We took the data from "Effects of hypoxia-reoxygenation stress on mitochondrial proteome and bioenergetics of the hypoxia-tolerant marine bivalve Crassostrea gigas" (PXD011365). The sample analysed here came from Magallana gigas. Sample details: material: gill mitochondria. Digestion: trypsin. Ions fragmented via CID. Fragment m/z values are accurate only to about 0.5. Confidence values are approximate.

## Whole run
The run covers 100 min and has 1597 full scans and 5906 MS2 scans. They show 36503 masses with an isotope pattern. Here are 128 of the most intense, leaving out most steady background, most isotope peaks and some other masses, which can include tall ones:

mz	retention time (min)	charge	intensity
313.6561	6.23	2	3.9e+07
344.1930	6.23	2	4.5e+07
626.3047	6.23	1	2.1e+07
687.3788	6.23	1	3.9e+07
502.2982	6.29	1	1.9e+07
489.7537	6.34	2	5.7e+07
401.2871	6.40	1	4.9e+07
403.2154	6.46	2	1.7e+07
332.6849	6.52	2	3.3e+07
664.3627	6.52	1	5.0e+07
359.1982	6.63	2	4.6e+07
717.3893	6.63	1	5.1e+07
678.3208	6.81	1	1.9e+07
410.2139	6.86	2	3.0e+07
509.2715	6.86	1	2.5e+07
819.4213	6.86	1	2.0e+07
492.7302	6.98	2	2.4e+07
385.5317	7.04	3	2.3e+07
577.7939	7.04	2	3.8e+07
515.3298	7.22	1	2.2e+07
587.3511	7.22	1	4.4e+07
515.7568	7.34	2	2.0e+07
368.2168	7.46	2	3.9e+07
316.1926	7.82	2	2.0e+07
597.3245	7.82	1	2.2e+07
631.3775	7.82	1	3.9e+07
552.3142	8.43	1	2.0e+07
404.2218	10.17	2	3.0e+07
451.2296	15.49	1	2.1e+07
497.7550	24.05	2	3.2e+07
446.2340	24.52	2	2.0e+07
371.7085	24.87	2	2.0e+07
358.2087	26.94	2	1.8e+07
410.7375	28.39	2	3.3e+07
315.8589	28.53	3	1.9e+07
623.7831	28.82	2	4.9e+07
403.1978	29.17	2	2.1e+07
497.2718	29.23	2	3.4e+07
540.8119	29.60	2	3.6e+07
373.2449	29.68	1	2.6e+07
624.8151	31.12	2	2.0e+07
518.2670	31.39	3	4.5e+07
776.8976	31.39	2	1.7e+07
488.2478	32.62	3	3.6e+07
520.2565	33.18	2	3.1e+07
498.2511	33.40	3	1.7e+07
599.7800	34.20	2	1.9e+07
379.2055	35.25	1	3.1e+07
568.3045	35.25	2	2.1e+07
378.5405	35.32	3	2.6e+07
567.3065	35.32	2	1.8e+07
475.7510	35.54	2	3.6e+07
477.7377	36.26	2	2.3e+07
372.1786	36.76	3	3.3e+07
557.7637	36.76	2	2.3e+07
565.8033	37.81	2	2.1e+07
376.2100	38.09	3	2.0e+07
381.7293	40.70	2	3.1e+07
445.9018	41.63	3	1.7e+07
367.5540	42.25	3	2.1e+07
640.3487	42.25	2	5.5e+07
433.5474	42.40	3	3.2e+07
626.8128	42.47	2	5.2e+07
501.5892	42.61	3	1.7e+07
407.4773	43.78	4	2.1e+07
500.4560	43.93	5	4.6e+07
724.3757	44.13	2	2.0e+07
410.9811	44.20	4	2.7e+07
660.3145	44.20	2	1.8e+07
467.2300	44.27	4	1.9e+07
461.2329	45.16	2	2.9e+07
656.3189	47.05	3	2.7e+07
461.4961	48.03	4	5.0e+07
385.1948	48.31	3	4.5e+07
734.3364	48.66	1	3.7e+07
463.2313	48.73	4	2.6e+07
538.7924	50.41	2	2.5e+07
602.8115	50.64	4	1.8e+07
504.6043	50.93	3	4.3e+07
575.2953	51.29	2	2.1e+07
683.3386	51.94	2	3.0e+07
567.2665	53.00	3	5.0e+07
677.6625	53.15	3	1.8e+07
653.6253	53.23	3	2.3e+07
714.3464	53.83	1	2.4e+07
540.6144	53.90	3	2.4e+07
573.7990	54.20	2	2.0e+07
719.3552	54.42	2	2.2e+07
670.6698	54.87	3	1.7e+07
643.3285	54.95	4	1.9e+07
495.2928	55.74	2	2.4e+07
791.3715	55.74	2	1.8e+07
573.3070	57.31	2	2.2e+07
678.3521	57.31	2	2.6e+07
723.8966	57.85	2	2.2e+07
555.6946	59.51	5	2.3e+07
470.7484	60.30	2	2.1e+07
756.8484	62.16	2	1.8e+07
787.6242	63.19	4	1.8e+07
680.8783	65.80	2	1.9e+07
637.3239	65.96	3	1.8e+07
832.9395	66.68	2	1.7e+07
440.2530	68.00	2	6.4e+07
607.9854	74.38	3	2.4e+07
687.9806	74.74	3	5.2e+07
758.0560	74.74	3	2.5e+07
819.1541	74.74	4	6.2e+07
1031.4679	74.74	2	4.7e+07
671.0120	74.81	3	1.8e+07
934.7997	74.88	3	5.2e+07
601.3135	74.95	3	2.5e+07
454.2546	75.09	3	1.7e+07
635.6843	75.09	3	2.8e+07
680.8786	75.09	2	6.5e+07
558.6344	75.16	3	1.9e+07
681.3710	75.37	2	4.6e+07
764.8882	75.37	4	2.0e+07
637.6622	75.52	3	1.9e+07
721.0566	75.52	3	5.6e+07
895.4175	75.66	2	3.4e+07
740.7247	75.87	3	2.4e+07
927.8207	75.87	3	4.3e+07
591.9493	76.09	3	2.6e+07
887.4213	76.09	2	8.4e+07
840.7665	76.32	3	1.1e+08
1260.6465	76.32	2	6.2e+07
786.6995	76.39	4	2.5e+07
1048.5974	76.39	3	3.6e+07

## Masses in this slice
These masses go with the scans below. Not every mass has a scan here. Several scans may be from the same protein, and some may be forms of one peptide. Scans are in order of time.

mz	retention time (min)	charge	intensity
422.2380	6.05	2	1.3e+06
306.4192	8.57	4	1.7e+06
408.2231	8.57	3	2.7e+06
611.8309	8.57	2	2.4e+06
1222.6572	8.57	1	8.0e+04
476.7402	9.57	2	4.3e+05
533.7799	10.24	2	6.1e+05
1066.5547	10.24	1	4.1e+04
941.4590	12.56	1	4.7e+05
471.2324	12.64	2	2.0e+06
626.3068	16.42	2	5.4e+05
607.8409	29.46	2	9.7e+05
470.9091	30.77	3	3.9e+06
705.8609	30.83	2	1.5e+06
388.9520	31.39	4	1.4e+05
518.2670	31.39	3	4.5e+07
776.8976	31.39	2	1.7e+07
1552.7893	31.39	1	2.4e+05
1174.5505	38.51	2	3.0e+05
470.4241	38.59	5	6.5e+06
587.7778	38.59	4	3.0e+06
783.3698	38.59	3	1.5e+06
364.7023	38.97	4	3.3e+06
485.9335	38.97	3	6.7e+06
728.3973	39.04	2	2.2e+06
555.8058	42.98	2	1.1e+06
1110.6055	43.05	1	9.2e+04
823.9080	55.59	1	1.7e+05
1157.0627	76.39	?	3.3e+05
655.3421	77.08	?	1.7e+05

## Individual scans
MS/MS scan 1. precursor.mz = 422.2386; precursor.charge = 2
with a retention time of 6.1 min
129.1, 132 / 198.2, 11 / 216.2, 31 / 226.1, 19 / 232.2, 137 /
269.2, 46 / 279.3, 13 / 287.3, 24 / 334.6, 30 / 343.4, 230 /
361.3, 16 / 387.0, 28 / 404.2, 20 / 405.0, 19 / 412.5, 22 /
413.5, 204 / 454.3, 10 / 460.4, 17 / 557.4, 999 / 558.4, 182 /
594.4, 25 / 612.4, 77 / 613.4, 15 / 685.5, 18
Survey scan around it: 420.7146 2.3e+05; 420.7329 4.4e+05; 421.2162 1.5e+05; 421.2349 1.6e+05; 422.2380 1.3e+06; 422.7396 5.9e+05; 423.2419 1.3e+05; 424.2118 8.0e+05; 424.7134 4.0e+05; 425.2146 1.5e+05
Fragment annotation: 232.2: y2, 361.3: y3, 557.4: y5, 343.4: y6++, 387.0: y7++, 287.3: b3, 612.4: b6, 269.2: b3-H2O, 594.4: b6-H2O, 413.5: precursor-H2O++, 558.4: y5 M+1, 613.4: b6 M+1
Proposed sequence: ASKPVEGR
Confidence: confident
Could also be: none found
From: NADH dehydrogenase [ubiquinone] iron-sulfur protein 6, mitochondrial (CGI_10019857, K1PZ70, Magallana gigas)

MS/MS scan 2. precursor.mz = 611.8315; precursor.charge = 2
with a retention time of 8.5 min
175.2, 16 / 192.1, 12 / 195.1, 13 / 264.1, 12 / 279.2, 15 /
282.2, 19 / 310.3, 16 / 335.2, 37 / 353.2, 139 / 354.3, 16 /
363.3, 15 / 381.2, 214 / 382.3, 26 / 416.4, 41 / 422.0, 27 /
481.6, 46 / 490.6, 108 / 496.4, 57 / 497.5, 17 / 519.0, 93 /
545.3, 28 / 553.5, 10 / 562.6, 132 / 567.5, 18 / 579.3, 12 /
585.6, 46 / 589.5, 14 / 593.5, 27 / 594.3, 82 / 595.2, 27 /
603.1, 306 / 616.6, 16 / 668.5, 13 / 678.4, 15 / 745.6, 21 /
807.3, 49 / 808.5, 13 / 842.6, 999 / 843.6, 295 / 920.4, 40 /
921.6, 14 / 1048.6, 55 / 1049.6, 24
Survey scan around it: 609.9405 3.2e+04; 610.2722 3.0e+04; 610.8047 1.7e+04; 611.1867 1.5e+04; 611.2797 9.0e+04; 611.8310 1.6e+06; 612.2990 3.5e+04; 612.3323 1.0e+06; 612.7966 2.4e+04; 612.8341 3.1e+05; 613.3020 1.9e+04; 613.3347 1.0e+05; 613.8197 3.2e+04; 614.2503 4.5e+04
Fragment annotation: 416.4: y3, 545.3: y4, 745.6: y6, 842.6: y7, 422.0: y7++, 490.6: y8++, 519.0: y9++, 562.6: y10++, 381.2: b4, 678.4: b7, 807.3: b8, 920.4: b9, 1048.6: b10, 353.2: a4, 603.1: precursor-H2O++, 382.3: b4 M+1, 808.5: b8 M+1, 843.6: y7 M+1, 921.6: b9 M+1, 1049.6: b10 M+1
Proposed sequence: VSGHPEAEIKR
Confidence: confident
Could also be: none found
From: Cytochrome c oxidase subunit 6A1, mitochondrial (CGI_10008574, K1QFF1, Magallana gigas)

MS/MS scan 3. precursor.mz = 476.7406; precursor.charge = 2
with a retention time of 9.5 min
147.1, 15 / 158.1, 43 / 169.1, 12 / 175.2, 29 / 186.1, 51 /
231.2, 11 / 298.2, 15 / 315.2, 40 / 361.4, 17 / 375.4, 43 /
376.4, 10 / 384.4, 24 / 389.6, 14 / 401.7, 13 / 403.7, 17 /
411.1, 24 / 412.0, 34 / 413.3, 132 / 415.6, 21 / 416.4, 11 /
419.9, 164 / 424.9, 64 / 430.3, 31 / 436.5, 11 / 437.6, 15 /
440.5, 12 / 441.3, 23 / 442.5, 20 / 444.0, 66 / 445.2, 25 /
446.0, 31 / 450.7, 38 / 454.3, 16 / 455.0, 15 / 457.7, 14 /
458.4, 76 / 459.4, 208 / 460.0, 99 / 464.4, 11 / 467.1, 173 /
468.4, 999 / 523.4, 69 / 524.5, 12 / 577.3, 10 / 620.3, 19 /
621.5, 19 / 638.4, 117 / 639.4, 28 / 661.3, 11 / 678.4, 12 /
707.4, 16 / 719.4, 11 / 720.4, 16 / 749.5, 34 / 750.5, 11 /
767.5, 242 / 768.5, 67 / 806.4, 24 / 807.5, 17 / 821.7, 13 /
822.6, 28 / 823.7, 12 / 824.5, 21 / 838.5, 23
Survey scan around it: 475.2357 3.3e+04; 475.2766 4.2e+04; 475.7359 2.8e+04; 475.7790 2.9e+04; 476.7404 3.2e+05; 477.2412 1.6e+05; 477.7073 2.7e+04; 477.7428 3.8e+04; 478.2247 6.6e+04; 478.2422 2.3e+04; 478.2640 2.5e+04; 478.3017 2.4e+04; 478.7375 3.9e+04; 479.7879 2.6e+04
Fragment annotation: 523.4: y4, 638.4: y5, 767.5: y6, 384.4: y6++, 838.5: y7, 419.9: y7++, 186.1: b2, 315.2: b3, 430.3: b4, 806.4: b7, 749.5: y6-H2O, 413.3: b4-NH3, 158.1: a2, 524.5: y4 M+1, 639.4: y5 M+1, 750.5: y6-H2O M+1, 768.5: y6 M+1
Proposed sequence: NAEDFTKK
Confidence: confident
Could also be: none found
From: E2 ubiquitin-conjugating enzyme (CGI_10017486, K1Q6I1, Magallana gigas)

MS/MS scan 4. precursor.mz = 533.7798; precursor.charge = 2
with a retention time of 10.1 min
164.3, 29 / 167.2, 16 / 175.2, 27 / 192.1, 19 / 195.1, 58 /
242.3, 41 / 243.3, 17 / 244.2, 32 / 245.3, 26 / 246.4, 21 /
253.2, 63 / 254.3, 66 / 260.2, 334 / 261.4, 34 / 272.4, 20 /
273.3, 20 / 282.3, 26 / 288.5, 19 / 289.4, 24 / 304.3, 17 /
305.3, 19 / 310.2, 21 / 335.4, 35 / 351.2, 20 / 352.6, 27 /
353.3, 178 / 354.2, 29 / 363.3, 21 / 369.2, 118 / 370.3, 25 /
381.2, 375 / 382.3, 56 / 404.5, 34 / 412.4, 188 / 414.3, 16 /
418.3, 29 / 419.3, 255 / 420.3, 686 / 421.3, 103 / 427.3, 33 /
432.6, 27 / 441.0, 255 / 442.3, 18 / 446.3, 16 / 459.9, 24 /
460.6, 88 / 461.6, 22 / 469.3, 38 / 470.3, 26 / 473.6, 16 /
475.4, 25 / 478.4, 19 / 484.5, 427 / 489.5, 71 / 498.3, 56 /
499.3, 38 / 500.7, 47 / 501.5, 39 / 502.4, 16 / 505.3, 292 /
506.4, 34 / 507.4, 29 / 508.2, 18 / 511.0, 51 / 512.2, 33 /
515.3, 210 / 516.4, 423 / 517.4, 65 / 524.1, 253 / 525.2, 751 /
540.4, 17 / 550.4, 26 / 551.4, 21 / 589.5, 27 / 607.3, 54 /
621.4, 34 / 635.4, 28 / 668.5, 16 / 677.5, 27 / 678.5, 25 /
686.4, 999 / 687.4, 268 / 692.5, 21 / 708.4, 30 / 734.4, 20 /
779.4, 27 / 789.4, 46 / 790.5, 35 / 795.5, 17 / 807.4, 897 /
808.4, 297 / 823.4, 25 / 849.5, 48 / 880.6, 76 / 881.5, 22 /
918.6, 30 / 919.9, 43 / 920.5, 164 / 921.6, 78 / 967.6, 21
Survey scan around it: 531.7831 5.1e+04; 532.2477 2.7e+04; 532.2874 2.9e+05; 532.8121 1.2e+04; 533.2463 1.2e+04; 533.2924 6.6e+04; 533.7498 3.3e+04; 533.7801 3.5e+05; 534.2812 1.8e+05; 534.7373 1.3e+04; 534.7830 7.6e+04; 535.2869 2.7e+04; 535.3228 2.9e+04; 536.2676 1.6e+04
Against scan 2, this peptide measures about 156.10 Da lighter. Recurring here: scan 2's b4, b8 and b9. Shifted by that mass, divided by the ion's charge: scan 2's y3 to 260.2 (y2 here), y7 to 686.4 (y6 here), y8++ to 412.4 (y7++ here), y9++ to 441.0 (y8++ here), y10++ to 484.5 (y9++ here).
Fragment annotation: 260.2: y2, 686.4: y6, 823.4: y7, 412.4: y7++, 880.6: y8, 441.0: y8++, 967.6: y9, 484.5: y9++, 244.2: b3, 381.2: b4, 607.3: b6, 807.4: b8, 920.5: b9, 242.3: y2-H2O, 363.3: b4-H2O, 789.4: b8-H2O, 353.3: a4, 525.2: precursor-H2O++, 382.3: b4 M+1, 687.4: y6 M+1, 808.4: b8 M+1, 881.5: y8 M+1, 921.6: b9 M+1
Proposed sequence: VSGHPEAEIK
Confidence: confident
Could also be: none found
From: Cytochrome c oxidase subunit 6A1, mitochondrial (CGI_10008574, K1QFF1, Magallana gigas)

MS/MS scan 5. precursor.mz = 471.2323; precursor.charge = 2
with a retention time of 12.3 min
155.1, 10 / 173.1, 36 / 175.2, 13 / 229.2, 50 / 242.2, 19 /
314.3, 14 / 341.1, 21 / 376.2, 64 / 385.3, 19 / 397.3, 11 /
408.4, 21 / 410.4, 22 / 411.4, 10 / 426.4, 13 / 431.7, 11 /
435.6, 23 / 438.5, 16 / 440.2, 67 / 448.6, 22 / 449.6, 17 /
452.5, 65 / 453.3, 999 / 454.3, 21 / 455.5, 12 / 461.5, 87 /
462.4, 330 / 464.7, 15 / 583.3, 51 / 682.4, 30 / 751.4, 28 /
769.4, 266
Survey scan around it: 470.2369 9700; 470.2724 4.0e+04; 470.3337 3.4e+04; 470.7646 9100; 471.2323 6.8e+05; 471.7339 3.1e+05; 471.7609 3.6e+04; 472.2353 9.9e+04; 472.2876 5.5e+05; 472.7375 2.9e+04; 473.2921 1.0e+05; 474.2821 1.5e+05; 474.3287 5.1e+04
Fragment annotation: 583.3: y5, 682.4: y6, 769.4: y7, 173.1: b2, 751.4: y7-H2O, 376.2: y7-H2O++, 341.1: b4-H2O, 462.4: precursor-H2O++
Proposed sequence: ATSVDASYK
Confidence: confident
Could also be: none found
From: Cytochrome c oxidase subunit 6A1, mitochondrial (CGI_10008574, K1QFF1, Magallana gigas)

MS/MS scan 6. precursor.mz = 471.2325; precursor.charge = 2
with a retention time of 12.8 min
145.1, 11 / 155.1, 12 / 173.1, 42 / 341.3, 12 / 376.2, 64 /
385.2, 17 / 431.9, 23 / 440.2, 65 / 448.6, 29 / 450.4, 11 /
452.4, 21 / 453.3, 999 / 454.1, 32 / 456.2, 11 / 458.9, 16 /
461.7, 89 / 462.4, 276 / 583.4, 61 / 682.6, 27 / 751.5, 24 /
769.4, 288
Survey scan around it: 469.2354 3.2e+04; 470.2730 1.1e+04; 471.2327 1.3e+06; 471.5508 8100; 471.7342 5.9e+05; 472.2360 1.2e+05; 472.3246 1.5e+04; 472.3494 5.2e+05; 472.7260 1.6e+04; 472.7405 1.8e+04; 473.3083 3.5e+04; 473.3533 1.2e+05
The same precursor as scan 5. The peaks in common include that scan's b2, y5, y6 and y7.
Fragment annotation: 583.4: y5, 682.6: y6, 769.4: y7, 173.1: b2, 751.5: y7-H2O, 376.2: y7-H2O++, 155.1: b2-H2O, 341.3: b4-H2O, 145.1: a2, 462.4: precursor-H2O++
Proposed sequence: ATSVDASYK
Confidence: leaning
Could also be: none found
From: Cytochrome c oxidase subunit 6A1, mitochondrial (CGI_10008574, K1QFF1, Magallana gigas), if the peptide is right

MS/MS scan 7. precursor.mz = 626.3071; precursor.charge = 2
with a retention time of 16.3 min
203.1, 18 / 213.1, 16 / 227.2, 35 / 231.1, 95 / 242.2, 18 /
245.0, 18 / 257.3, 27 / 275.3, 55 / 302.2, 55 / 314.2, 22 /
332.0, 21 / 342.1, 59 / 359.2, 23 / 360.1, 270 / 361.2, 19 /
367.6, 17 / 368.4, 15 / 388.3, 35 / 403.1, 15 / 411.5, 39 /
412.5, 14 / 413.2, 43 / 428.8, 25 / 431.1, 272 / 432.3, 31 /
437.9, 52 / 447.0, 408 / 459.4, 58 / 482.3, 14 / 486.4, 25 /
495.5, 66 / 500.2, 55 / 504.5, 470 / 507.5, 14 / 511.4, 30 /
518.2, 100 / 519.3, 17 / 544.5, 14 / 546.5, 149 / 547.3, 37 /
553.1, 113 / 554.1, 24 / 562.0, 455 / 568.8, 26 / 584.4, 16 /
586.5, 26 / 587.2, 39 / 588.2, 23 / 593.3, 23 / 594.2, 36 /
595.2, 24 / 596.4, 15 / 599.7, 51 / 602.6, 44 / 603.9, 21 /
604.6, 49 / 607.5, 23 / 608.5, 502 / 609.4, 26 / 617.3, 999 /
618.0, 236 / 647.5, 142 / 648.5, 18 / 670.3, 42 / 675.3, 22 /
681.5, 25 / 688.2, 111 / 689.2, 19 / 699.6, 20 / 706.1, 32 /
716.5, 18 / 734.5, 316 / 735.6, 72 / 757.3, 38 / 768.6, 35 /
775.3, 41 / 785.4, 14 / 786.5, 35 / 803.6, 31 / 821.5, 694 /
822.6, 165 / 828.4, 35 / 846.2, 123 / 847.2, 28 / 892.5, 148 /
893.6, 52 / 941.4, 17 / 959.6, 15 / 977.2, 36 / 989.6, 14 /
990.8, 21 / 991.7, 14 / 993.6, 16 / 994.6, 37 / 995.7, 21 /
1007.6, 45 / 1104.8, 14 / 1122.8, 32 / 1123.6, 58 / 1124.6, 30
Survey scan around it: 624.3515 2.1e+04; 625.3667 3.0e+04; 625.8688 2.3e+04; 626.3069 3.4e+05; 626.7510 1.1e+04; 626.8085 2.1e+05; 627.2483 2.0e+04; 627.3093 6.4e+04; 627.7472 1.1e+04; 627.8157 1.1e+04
Fragment annotation: 275.3: y2, 388.3: y3, 459.4: y4, 546.5: y5, 647.5: y6, 734.5: y7, 821.5: y8, 892.5: y9, 447.0: y9++, 1007.6: y10, 504.5: y10++, 562.0: y11++, 360.1: b3, 431.1: b4, 518.2: b5, 257.3: y2-H2O, 227.2: b2-H2O, 342.1: b3-H2O, 413.2: b4-H2O, 500.2: b5-H2O, 587.2: b6-H2O, 688.2: b7-H2O, 775.3: b8-H2O, 553.1: y11-H2O++ or b11++, 617.3: precursor-H2O++, 361.2: b3 M+1, 519.3: b5 M+1, 547.3: y5 M+1, 648.5: y6 M+1, 689.2: b7-H2O M+1, 735.6: y7 M+1, 822.6: y8 M+1, 893.6: y9 M+1
Proposed sequence: (+42.01)-SDDASSTSALKK
Confidence: confident
Could also be: none found
From: Death domain-containing protein (CGI_10004941, K1QVQ1, Magallana gigas)

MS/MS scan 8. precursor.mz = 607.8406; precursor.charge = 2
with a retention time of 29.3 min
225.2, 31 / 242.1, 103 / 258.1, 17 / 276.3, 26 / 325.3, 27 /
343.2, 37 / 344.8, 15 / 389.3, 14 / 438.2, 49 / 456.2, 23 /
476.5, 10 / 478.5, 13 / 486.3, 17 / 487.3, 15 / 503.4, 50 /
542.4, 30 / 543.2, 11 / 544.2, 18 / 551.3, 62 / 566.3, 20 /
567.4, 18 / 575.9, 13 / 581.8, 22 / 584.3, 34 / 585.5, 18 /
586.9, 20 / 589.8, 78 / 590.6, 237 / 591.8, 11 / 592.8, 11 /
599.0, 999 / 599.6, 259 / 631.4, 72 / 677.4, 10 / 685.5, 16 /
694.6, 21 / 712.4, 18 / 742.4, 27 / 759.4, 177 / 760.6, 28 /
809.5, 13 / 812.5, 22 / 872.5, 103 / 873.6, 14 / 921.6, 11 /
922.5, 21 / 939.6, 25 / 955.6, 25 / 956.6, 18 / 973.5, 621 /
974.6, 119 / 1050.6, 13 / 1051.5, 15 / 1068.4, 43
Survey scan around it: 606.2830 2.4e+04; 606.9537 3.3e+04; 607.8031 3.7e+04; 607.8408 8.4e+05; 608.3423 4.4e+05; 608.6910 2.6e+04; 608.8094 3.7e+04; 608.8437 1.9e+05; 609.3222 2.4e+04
Fragment annotation: 276.3: y2, 503.4: y4, 631.4: y5, 759.4: y6, 872.5: y7, 973.5: y8, 551.3: y9++, 242.1: b2, 343.2: b3, 456.2: b4, 584.3: b5, 939.6: b8, 1068.4: b9, 742.4: y6-NH3, 955.6: y8-H2O, 225.2: b2-NH3, 325.3: b3-H2O, 438.2: b4-H2O, 694.6: b6-H2O, 922.5: b8-NH3, 599.0: precursor-H2O++, 760.6: y6 M+1, 873.6: y7 M+1, 956.6: y8-H2O M+1, 974.6: y8 M+1
Proposed sequence: IQTIQQNIEK
Confidence: confident
Could also be: none found
From: Ribosomal protein eL8/eL30/eS12/Gadd45 domain-containing protein (A0A8W8LNL6, Magallana gigas)

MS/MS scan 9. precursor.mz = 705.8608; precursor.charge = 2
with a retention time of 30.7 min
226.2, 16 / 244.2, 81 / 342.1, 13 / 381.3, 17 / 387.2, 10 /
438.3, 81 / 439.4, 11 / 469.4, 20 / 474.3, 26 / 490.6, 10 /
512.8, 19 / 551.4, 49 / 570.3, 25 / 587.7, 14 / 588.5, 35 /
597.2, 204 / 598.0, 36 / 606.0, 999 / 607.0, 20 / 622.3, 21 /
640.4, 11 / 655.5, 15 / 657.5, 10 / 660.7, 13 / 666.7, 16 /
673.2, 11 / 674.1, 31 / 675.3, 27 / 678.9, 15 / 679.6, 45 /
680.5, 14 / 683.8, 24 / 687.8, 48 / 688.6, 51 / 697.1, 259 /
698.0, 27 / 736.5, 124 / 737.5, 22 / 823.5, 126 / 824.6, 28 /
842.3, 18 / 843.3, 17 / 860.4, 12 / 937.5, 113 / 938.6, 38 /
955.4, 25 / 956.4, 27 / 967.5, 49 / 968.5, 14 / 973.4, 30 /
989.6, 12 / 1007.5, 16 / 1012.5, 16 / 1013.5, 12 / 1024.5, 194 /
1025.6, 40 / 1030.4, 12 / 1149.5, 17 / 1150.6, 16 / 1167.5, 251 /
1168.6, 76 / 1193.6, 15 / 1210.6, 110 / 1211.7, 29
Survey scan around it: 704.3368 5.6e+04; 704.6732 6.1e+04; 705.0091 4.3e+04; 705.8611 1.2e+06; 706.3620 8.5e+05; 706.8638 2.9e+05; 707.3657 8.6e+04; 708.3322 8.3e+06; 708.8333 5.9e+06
Fragment annotation: 244.2: y2, 438.3: y4, 551.4: y5, 622.3: y6, 736.5: y8, 823.5: y9, 937.5: y10, 469.4: y10++, 1024.5: y11, 1210.6: y12, 606.0: y12++, 474.3: b4, 860.4: b9, 973.4: b10, 1167.5: b12, 570.3: b5-H2O, 955.4: b10-H2O, 956.4: b10-NH3, 697.1: precursor-H2O++, 439.4: y4 M+1, 737.5: y8 M+1, 824.6: y9 M+1, 938.6: y10 M+1, 1025.6: y11 M+1, 1168.6: b12 M+1, 1211.7: y12 M+1
Proposed sequence: TVWSNSGGALGHPK
Confidence: confident
Could also be: none found
From: NADH dehydrogenase [ubiquinone] iron-sulfur protein 6, mitochondrial (CGI_10019857, K1PZ70, Magallana gigas)

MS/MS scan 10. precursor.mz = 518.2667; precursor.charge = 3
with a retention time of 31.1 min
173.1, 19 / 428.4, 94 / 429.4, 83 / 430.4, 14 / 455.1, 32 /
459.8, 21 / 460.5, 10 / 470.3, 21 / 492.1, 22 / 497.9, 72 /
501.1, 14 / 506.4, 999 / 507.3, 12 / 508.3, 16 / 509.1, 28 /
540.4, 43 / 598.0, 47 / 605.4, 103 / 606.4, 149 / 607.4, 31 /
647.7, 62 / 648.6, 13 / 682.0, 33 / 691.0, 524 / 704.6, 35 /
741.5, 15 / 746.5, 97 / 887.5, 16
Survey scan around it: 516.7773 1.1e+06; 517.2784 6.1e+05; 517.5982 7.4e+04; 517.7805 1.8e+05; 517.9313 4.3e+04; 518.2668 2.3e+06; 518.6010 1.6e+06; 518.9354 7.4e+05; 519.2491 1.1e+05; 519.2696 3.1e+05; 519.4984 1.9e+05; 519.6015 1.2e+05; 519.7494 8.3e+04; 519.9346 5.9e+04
Fragment annotation: 428.4: y4, 540.4: y10++, 598.0: y11++, 647.7: y12++, 691.0: y13++, 173.1: b2, 682.0: y13-H2O++
Proposed sequence: ATSVDASYKDSLPAK
Confidence: fairly confident
Could also be: none found
From: Cytochrome c oxidase subunit 6A1, mitochondrial (CGI_10008574, K1QFF1, Magallana gigas)

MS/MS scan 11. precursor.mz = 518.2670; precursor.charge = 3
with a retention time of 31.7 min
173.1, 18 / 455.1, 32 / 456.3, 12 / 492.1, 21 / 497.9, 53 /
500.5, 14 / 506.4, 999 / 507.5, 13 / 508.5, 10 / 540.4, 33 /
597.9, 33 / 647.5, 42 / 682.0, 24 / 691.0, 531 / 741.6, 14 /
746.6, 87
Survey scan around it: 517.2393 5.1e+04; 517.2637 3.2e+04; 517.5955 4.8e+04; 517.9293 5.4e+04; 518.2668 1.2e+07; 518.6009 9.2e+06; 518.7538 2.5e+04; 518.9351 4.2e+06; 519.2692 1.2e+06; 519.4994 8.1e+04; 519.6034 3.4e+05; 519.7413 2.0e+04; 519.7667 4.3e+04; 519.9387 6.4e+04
Same precursor as scan 10. Shared peaks include scan 10's b2, y10++, y11++, y12++ and y13++.
Fragment annotation: 540.4: y10++, 597.9: y11++, 647.5: y12++, 691.0: y13++, 173.1: b2, 682.0: y13-H2O++
Proposed sequence: ATSVDASYKDSLPAK
Confidence: fairly confident
Could also be: none found
From: Cytochrome c oxidase subunit 6A1, mitochondrial (CGI_10008574, K1QFF1, Magallana gigas)

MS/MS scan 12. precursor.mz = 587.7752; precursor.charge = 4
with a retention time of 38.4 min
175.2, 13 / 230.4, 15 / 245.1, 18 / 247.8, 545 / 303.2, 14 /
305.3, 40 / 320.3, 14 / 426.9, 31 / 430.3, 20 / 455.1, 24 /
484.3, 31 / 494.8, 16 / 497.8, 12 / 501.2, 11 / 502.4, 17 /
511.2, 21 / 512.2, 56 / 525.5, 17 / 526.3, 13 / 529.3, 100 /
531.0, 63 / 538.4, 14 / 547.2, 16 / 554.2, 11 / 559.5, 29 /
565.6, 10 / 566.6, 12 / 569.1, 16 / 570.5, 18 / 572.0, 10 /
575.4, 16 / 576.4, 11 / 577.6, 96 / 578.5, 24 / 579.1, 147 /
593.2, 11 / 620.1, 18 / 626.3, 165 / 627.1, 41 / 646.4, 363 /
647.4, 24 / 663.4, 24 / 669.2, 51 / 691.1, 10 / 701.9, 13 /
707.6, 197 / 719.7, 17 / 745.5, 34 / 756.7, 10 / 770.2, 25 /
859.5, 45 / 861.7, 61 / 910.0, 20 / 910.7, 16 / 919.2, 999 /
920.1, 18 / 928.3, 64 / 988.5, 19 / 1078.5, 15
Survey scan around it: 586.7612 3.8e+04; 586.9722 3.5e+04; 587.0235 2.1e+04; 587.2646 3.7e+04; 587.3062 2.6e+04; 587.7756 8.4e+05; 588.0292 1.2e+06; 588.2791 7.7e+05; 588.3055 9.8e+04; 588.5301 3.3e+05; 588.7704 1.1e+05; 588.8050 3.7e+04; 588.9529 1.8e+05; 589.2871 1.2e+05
Fragment annotation: 247.8: y3++, 305.3: y4++, 426.9: y6++, 484.3: y7++, 577.6: y8++, 770.2: y12++, 559.5: y13+++, 626.3: y15+++, 669.2: y16+++, 707.6: y17+++, 919.2: b16-H2O++
Proposed sequence: EVDEVTHTGQVWDKDDYRR
Confidence: fairly confident
Could also be: none found
From: NADH dehydrogenase [ubiquinone] iron-sulfur protein 6, mitochondrial (CGI_10019857, K1PZ70, Magallana gigas)

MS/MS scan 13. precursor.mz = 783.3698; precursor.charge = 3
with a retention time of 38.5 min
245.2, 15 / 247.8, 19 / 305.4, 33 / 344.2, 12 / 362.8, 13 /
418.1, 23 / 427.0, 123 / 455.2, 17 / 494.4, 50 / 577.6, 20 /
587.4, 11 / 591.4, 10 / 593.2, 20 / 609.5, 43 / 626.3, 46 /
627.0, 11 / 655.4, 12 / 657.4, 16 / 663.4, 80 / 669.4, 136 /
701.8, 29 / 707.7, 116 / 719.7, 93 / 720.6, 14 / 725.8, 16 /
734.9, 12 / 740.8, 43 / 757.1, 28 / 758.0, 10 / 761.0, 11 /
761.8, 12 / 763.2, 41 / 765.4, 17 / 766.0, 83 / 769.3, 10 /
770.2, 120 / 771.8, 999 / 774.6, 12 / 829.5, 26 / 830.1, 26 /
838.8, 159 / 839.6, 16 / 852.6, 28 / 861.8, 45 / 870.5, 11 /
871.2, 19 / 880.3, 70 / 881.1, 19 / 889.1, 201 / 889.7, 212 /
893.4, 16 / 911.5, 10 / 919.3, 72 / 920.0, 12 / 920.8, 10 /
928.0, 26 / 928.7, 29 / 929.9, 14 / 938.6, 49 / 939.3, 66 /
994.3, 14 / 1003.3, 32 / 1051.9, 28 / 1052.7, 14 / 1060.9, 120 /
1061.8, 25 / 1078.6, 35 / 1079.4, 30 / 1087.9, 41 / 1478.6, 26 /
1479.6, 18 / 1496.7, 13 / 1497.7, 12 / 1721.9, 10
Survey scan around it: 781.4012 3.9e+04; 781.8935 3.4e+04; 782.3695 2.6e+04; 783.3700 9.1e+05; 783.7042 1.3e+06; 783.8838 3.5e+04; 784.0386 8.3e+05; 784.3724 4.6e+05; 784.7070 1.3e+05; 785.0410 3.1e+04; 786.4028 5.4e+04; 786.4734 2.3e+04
The same neutral mass as scan 12, in a different charge state and at about the same time. Recurring here: scan 12's y4++, y6++, y12++, y15+++, y16+++ and y17+++.
Fragment annotation: 494.4: y3, 609.5: y4, 305.4: y4++, 852.6: y6, 427.0: y6++, 770.2: y12++, 838.8: y13++, 889.1: y14++, 593.2: y14+++, 938.6: y15++, 626.3: y15+++, 1003.3: y16++, 669.4: y16+++, 1060.9: y17++, 707.7: y17+++, 1496.7: b13, 928.0: b16++, 1087.9: b18++, 829.5: y13-H2O++, 1478.6: b13-H2O, 663.4: y16-H2O+++ or y16-NH3+++, 1479.6: b13-H2O M+1, 1497.7: b13 M+1
Proposed sequence: EVDEVTHTGQVWDKDDYRR
Confidence: confident
Could also be: none found
From: NADH dehydrogenase [ubiquinone] iron-sulfur protein 6, mitochondrial (CGI_10019857, K1PZ70, Magallana gigas)

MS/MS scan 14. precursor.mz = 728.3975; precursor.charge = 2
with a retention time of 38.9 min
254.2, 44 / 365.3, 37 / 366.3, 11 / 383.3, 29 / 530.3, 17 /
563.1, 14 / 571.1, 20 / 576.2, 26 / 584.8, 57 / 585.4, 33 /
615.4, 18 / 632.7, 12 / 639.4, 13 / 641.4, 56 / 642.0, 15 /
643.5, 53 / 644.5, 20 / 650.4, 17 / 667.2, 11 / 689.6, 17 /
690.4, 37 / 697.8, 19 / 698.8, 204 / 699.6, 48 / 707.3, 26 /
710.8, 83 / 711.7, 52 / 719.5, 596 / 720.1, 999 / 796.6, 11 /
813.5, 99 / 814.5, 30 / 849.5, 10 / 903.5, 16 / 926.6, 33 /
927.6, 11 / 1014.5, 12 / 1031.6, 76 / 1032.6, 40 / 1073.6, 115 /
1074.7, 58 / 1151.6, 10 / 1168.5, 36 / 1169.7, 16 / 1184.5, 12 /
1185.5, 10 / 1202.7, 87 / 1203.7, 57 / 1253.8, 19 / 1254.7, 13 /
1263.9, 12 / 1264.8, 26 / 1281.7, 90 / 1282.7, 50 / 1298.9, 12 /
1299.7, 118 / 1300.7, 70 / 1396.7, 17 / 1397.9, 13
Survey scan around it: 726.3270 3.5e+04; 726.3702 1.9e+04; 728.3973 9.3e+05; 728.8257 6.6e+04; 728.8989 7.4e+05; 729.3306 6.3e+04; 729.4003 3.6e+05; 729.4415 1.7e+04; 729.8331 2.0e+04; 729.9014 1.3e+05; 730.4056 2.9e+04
Fragment annotation: 813.5: y6, 926.6: y7, 1073.6: y8, 1202.7: y9, 1299.7: y10, 254.2: b2, 383.3: b3, 643.5: b5, 1031.6: b8, 1168.5: b9, 1281.7: b10, 365.3: b3-H2O, 1264.8: b10-NH3, 719.5: precursor-H2O++, 644.5: b5 M+1, 814.5: y6 M+1, 927.6: y7 M+1, 1032.6: b8 M+1, 1074.7: y8 M+1, 1169.7: b9 M+1, 1203.7: y9 M+1, 1300.7: y10 M+1
Proposed sequence: RPEFIPYQHLR
Confidence: confident
Could also be: none found
From: Cytochrome c oxidase subunit 6A1, mitochondrial (CGI_10008574, K1QFF1, Magallana gigas)

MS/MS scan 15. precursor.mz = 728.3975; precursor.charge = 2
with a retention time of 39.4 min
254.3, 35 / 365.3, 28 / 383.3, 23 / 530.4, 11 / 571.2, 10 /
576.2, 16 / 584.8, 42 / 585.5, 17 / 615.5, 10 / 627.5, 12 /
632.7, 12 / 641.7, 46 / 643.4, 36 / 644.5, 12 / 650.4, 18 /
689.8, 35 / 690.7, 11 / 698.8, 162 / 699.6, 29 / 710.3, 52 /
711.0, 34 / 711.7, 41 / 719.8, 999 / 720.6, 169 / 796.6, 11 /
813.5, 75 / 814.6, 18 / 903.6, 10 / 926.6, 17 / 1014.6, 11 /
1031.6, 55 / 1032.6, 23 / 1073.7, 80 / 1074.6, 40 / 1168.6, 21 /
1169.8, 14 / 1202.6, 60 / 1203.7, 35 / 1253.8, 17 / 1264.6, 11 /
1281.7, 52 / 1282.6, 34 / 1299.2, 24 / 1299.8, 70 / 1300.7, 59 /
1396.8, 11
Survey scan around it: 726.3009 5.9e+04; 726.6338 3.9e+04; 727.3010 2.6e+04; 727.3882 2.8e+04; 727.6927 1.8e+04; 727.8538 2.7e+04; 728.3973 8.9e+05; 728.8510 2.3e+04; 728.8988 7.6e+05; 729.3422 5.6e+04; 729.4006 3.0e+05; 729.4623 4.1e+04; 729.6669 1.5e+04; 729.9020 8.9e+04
Same precursor as scan 14. The peaks in common include scan 14's b3, b5, b8, b9, y6, y8, y9 and y10.
Fragment annotation: 813.5: y6, 1073.7: y8, 1202.6: y9, 1299.8: y10, 254.3: b2, 383.3: b3, 643.4: b5, 903.6: b7, 1031.6: b8, 1168.6: b9, 584.8: b9++, 365.3: b3-H2O, 719.8: precursor-H2O++, 644.5: b5 M+1, 814.6: y6 M+1, 1032.6: b8 M+1, 1074.6: y8 M+1, 1169.8: b9 M+1, 1203.7: y9 M+1, 1300.7: y10 M+1
Proposed sequence: RPEFIPYQHLR
Confidence: confident
Could also be: none found
From: Cytochrome c oxidase subunit 6A1, mitochondrial (CGI_10008574, K1QFF1, Magallana gigas)

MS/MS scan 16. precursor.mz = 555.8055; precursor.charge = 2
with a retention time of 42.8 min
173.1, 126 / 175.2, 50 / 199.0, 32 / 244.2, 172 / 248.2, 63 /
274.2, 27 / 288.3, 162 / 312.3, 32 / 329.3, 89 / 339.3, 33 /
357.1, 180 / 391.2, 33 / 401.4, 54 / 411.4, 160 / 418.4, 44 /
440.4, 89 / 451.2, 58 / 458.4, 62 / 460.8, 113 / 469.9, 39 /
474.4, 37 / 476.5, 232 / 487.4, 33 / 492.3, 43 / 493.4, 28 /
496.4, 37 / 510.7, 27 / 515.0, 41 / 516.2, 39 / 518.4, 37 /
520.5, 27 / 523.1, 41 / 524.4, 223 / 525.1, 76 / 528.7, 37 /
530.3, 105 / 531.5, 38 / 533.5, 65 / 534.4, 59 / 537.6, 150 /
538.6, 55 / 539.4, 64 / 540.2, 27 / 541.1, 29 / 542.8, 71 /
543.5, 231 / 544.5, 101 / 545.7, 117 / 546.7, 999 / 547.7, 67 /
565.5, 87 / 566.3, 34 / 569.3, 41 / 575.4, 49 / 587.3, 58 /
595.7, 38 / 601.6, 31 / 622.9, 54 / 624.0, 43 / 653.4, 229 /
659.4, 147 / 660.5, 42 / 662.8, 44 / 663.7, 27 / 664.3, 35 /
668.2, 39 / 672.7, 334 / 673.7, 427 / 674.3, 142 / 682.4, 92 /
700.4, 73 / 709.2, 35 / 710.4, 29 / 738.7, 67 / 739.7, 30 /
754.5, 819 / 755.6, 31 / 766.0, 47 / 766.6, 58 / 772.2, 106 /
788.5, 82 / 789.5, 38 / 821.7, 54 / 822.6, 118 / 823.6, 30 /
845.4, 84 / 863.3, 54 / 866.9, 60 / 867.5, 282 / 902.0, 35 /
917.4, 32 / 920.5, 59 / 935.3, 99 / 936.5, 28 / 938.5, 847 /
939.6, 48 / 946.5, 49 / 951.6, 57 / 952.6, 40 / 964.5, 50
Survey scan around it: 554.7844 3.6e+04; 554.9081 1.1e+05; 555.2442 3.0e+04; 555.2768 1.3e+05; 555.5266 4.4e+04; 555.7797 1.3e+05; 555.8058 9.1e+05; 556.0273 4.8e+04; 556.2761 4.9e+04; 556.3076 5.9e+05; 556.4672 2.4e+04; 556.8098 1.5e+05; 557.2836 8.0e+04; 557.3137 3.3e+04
Fragment annotation: 248.2: y2, 411.4: y3, 524.4: y4, 653.4: y5, 754.5: y6, 867.5: y7, 938.5: y8, 173.1: b2, 244.2: b3, 357.1: b4, 458.4: b5, 587.3: b6, 700.4: b7, 964.5: b9, 460.8: y8-H2O++, 339.3: b4-H2O, 440.4: b5-H2O, 569.3: b6-H2O, 682.4: b7-H2O, 845.4: b8-H2O, 946.5: b9-H2O, 329.3: a4, 546.7: precursor-H2O++, 755.6: y6 M+1, 939.6: y8 M+1
Proposed sequence: TAALTELYTK
Confidence: confident
Could also be: none found
From: UspA domain-containing protein (A0A8W8LZR2, Magallana gigas)

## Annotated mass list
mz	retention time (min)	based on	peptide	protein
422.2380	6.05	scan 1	ASKPVEGR	NADH dehydrogenase [ubiquinone] iron-sulfur protein 6, mitochondrial (K1PZ70)
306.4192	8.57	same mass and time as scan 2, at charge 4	VSGHPEAEIKR	Cytochrome c oxidase subunit 6A1, mitochondrial (K1QFF1)
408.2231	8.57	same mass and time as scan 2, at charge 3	VSGHPEAEIKR	Cytochrome c oxidase subunit 6A1, mitochondrial (K1QFF1)
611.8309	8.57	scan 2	VSGHPEAEIKR	Cytochrome c oxidase subunit 6A1, mitochondrial (K1QFF1)
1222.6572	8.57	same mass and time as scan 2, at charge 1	VSGHPEAEIKR	Cytochrome c oxidase subunit 6A1, mitochondrial (K1QFF1)
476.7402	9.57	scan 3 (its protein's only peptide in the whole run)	NAEDFTKK	E2 ubiquitin-conjugating enzyme (K1Q6I1) (rests on one peptide)
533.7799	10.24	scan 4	VSGHPEAEIK	Cytochrome c oxidase subunit 6A1, mitochondrial (K1QFF1)
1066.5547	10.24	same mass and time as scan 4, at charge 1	VSGHPEAEIK	Cytochrome c oxidase subunit 6A1, mitochondrial (K1QFF1)
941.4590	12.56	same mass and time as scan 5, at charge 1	ATSVDASYK	Cytochrome c oxidase subunit 6A1, mitochondrial (K1QFF1)
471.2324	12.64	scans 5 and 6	ATSVDASYK	Cytochrome c oxidase subunit 6A1, mitochondrial (K1QFF1)
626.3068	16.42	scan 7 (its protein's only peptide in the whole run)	(+42.01)-SDDASSTSALKK	Death domain-containing protein (K1QVQ1) (rests on one peptide)
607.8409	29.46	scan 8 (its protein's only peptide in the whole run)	IQTIQQNIEK	Ribosomal protein eL8/eL30/eS12/Gadd45 domain-containing protein (A0A8W8LNL6) (rests on one peptide)
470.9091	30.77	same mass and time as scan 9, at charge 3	TVWSNSGGALGHPK	NADH dehydrogenase [ubiquinone] iron-sulfur protein 6, mitochondrial (K1PZ70)
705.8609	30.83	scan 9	TVWSNSGGALGHPK	NADH dehydrogenase [ubiquinone] iron-sulfur protein 6, mitochondrial (K1PZ70)
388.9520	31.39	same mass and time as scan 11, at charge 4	ATSVDASYKDSLPAK	Cytochrome c oxidase subunit 6A1, mitochondrial (K1QFF1)
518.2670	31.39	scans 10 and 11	ATSVDASYKDSLPAK	Cytochrome c oxidase subunit 6A1, mitochondrial (K1QFF1)
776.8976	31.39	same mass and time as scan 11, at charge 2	ATSVDASYKDSLPAK	Cytochrome c oxidase subunit 6A1, mitochondrial (K1QFF1)
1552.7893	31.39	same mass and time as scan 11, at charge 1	ATSVDASYKDSLPAK	Cytochrome c oxidase subunit 6A1, mitochondrial (K1QFF1)
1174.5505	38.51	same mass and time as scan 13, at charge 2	EVDEVTHTGQVWDKDDYRR	NADH dehydrogenase [ubiquinone] iron-sulfur protein 6, mitochondrial (K1PZ70)
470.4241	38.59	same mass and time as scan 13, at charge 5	EVDEVTHTGQVWDKDDYRR	NADH dehydrogenase [ubiquinone] iron-sulfur protein 6, mitochondrial (K1PZ70)
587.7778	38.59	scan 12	EVDEVTHTGQVWDKDDYRR	NADH dehydrogenase [ubiquinone] iron-sulfur protein 6, mitochondrial (K1PZ70)
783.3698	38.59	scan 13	EVDEVTHTGQVWDKDDYRR	NADH dehydrogenase [ubiquinone] iron-sulfur protein 6, mitochondrial (K1PZ70)
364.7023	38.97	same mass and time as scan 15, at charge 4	RPEFIPYQHLR	Cytochrome c oxidase subunit 6A1, mitochondrial (K1QFF1)
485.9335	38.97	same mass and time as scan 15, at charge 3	RPEFIPYQHLR	Cytochrome c oxidase subunit 6A1, mitochondrial (K1QFF1)
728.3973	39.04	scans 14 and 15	RPEFIPYQHLR	Cytochrome c oxidase subunit 6A1, mitochondrial (K1QFF1)
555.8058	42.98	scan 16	TAALTELYTK	UspA domain-containing protein (A0A8W8LZR2)
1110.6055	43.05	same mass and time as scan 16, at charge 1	TAALTELYTK	UspA domain-containing protein (A0A8W8LZR2)
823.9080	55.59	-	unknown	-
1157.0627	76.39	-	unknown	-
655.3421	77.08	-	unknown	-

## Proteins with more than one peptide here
- Scans 1, 9, 12 and 13: 3 peptides of NADH dehydrogenase [ubiquinone] iron-sulfur protein 6, mitochondrial (CGI_10019857, K1PZ70, Magallana gigas). These scans cover residues 21-47 and 78-91 of its 141 residues.
- Scans 2, 4, 5, 10, 11, 14 and 15: 5 peptides of Cytochrome c oxidase subunit 6A1, mitochondrial (CGI_10008574, K1QFF1, Magallana gigas). These scans cover residues 20-45 and 73-83 of its 130 residues. Scan 6 may belong here too.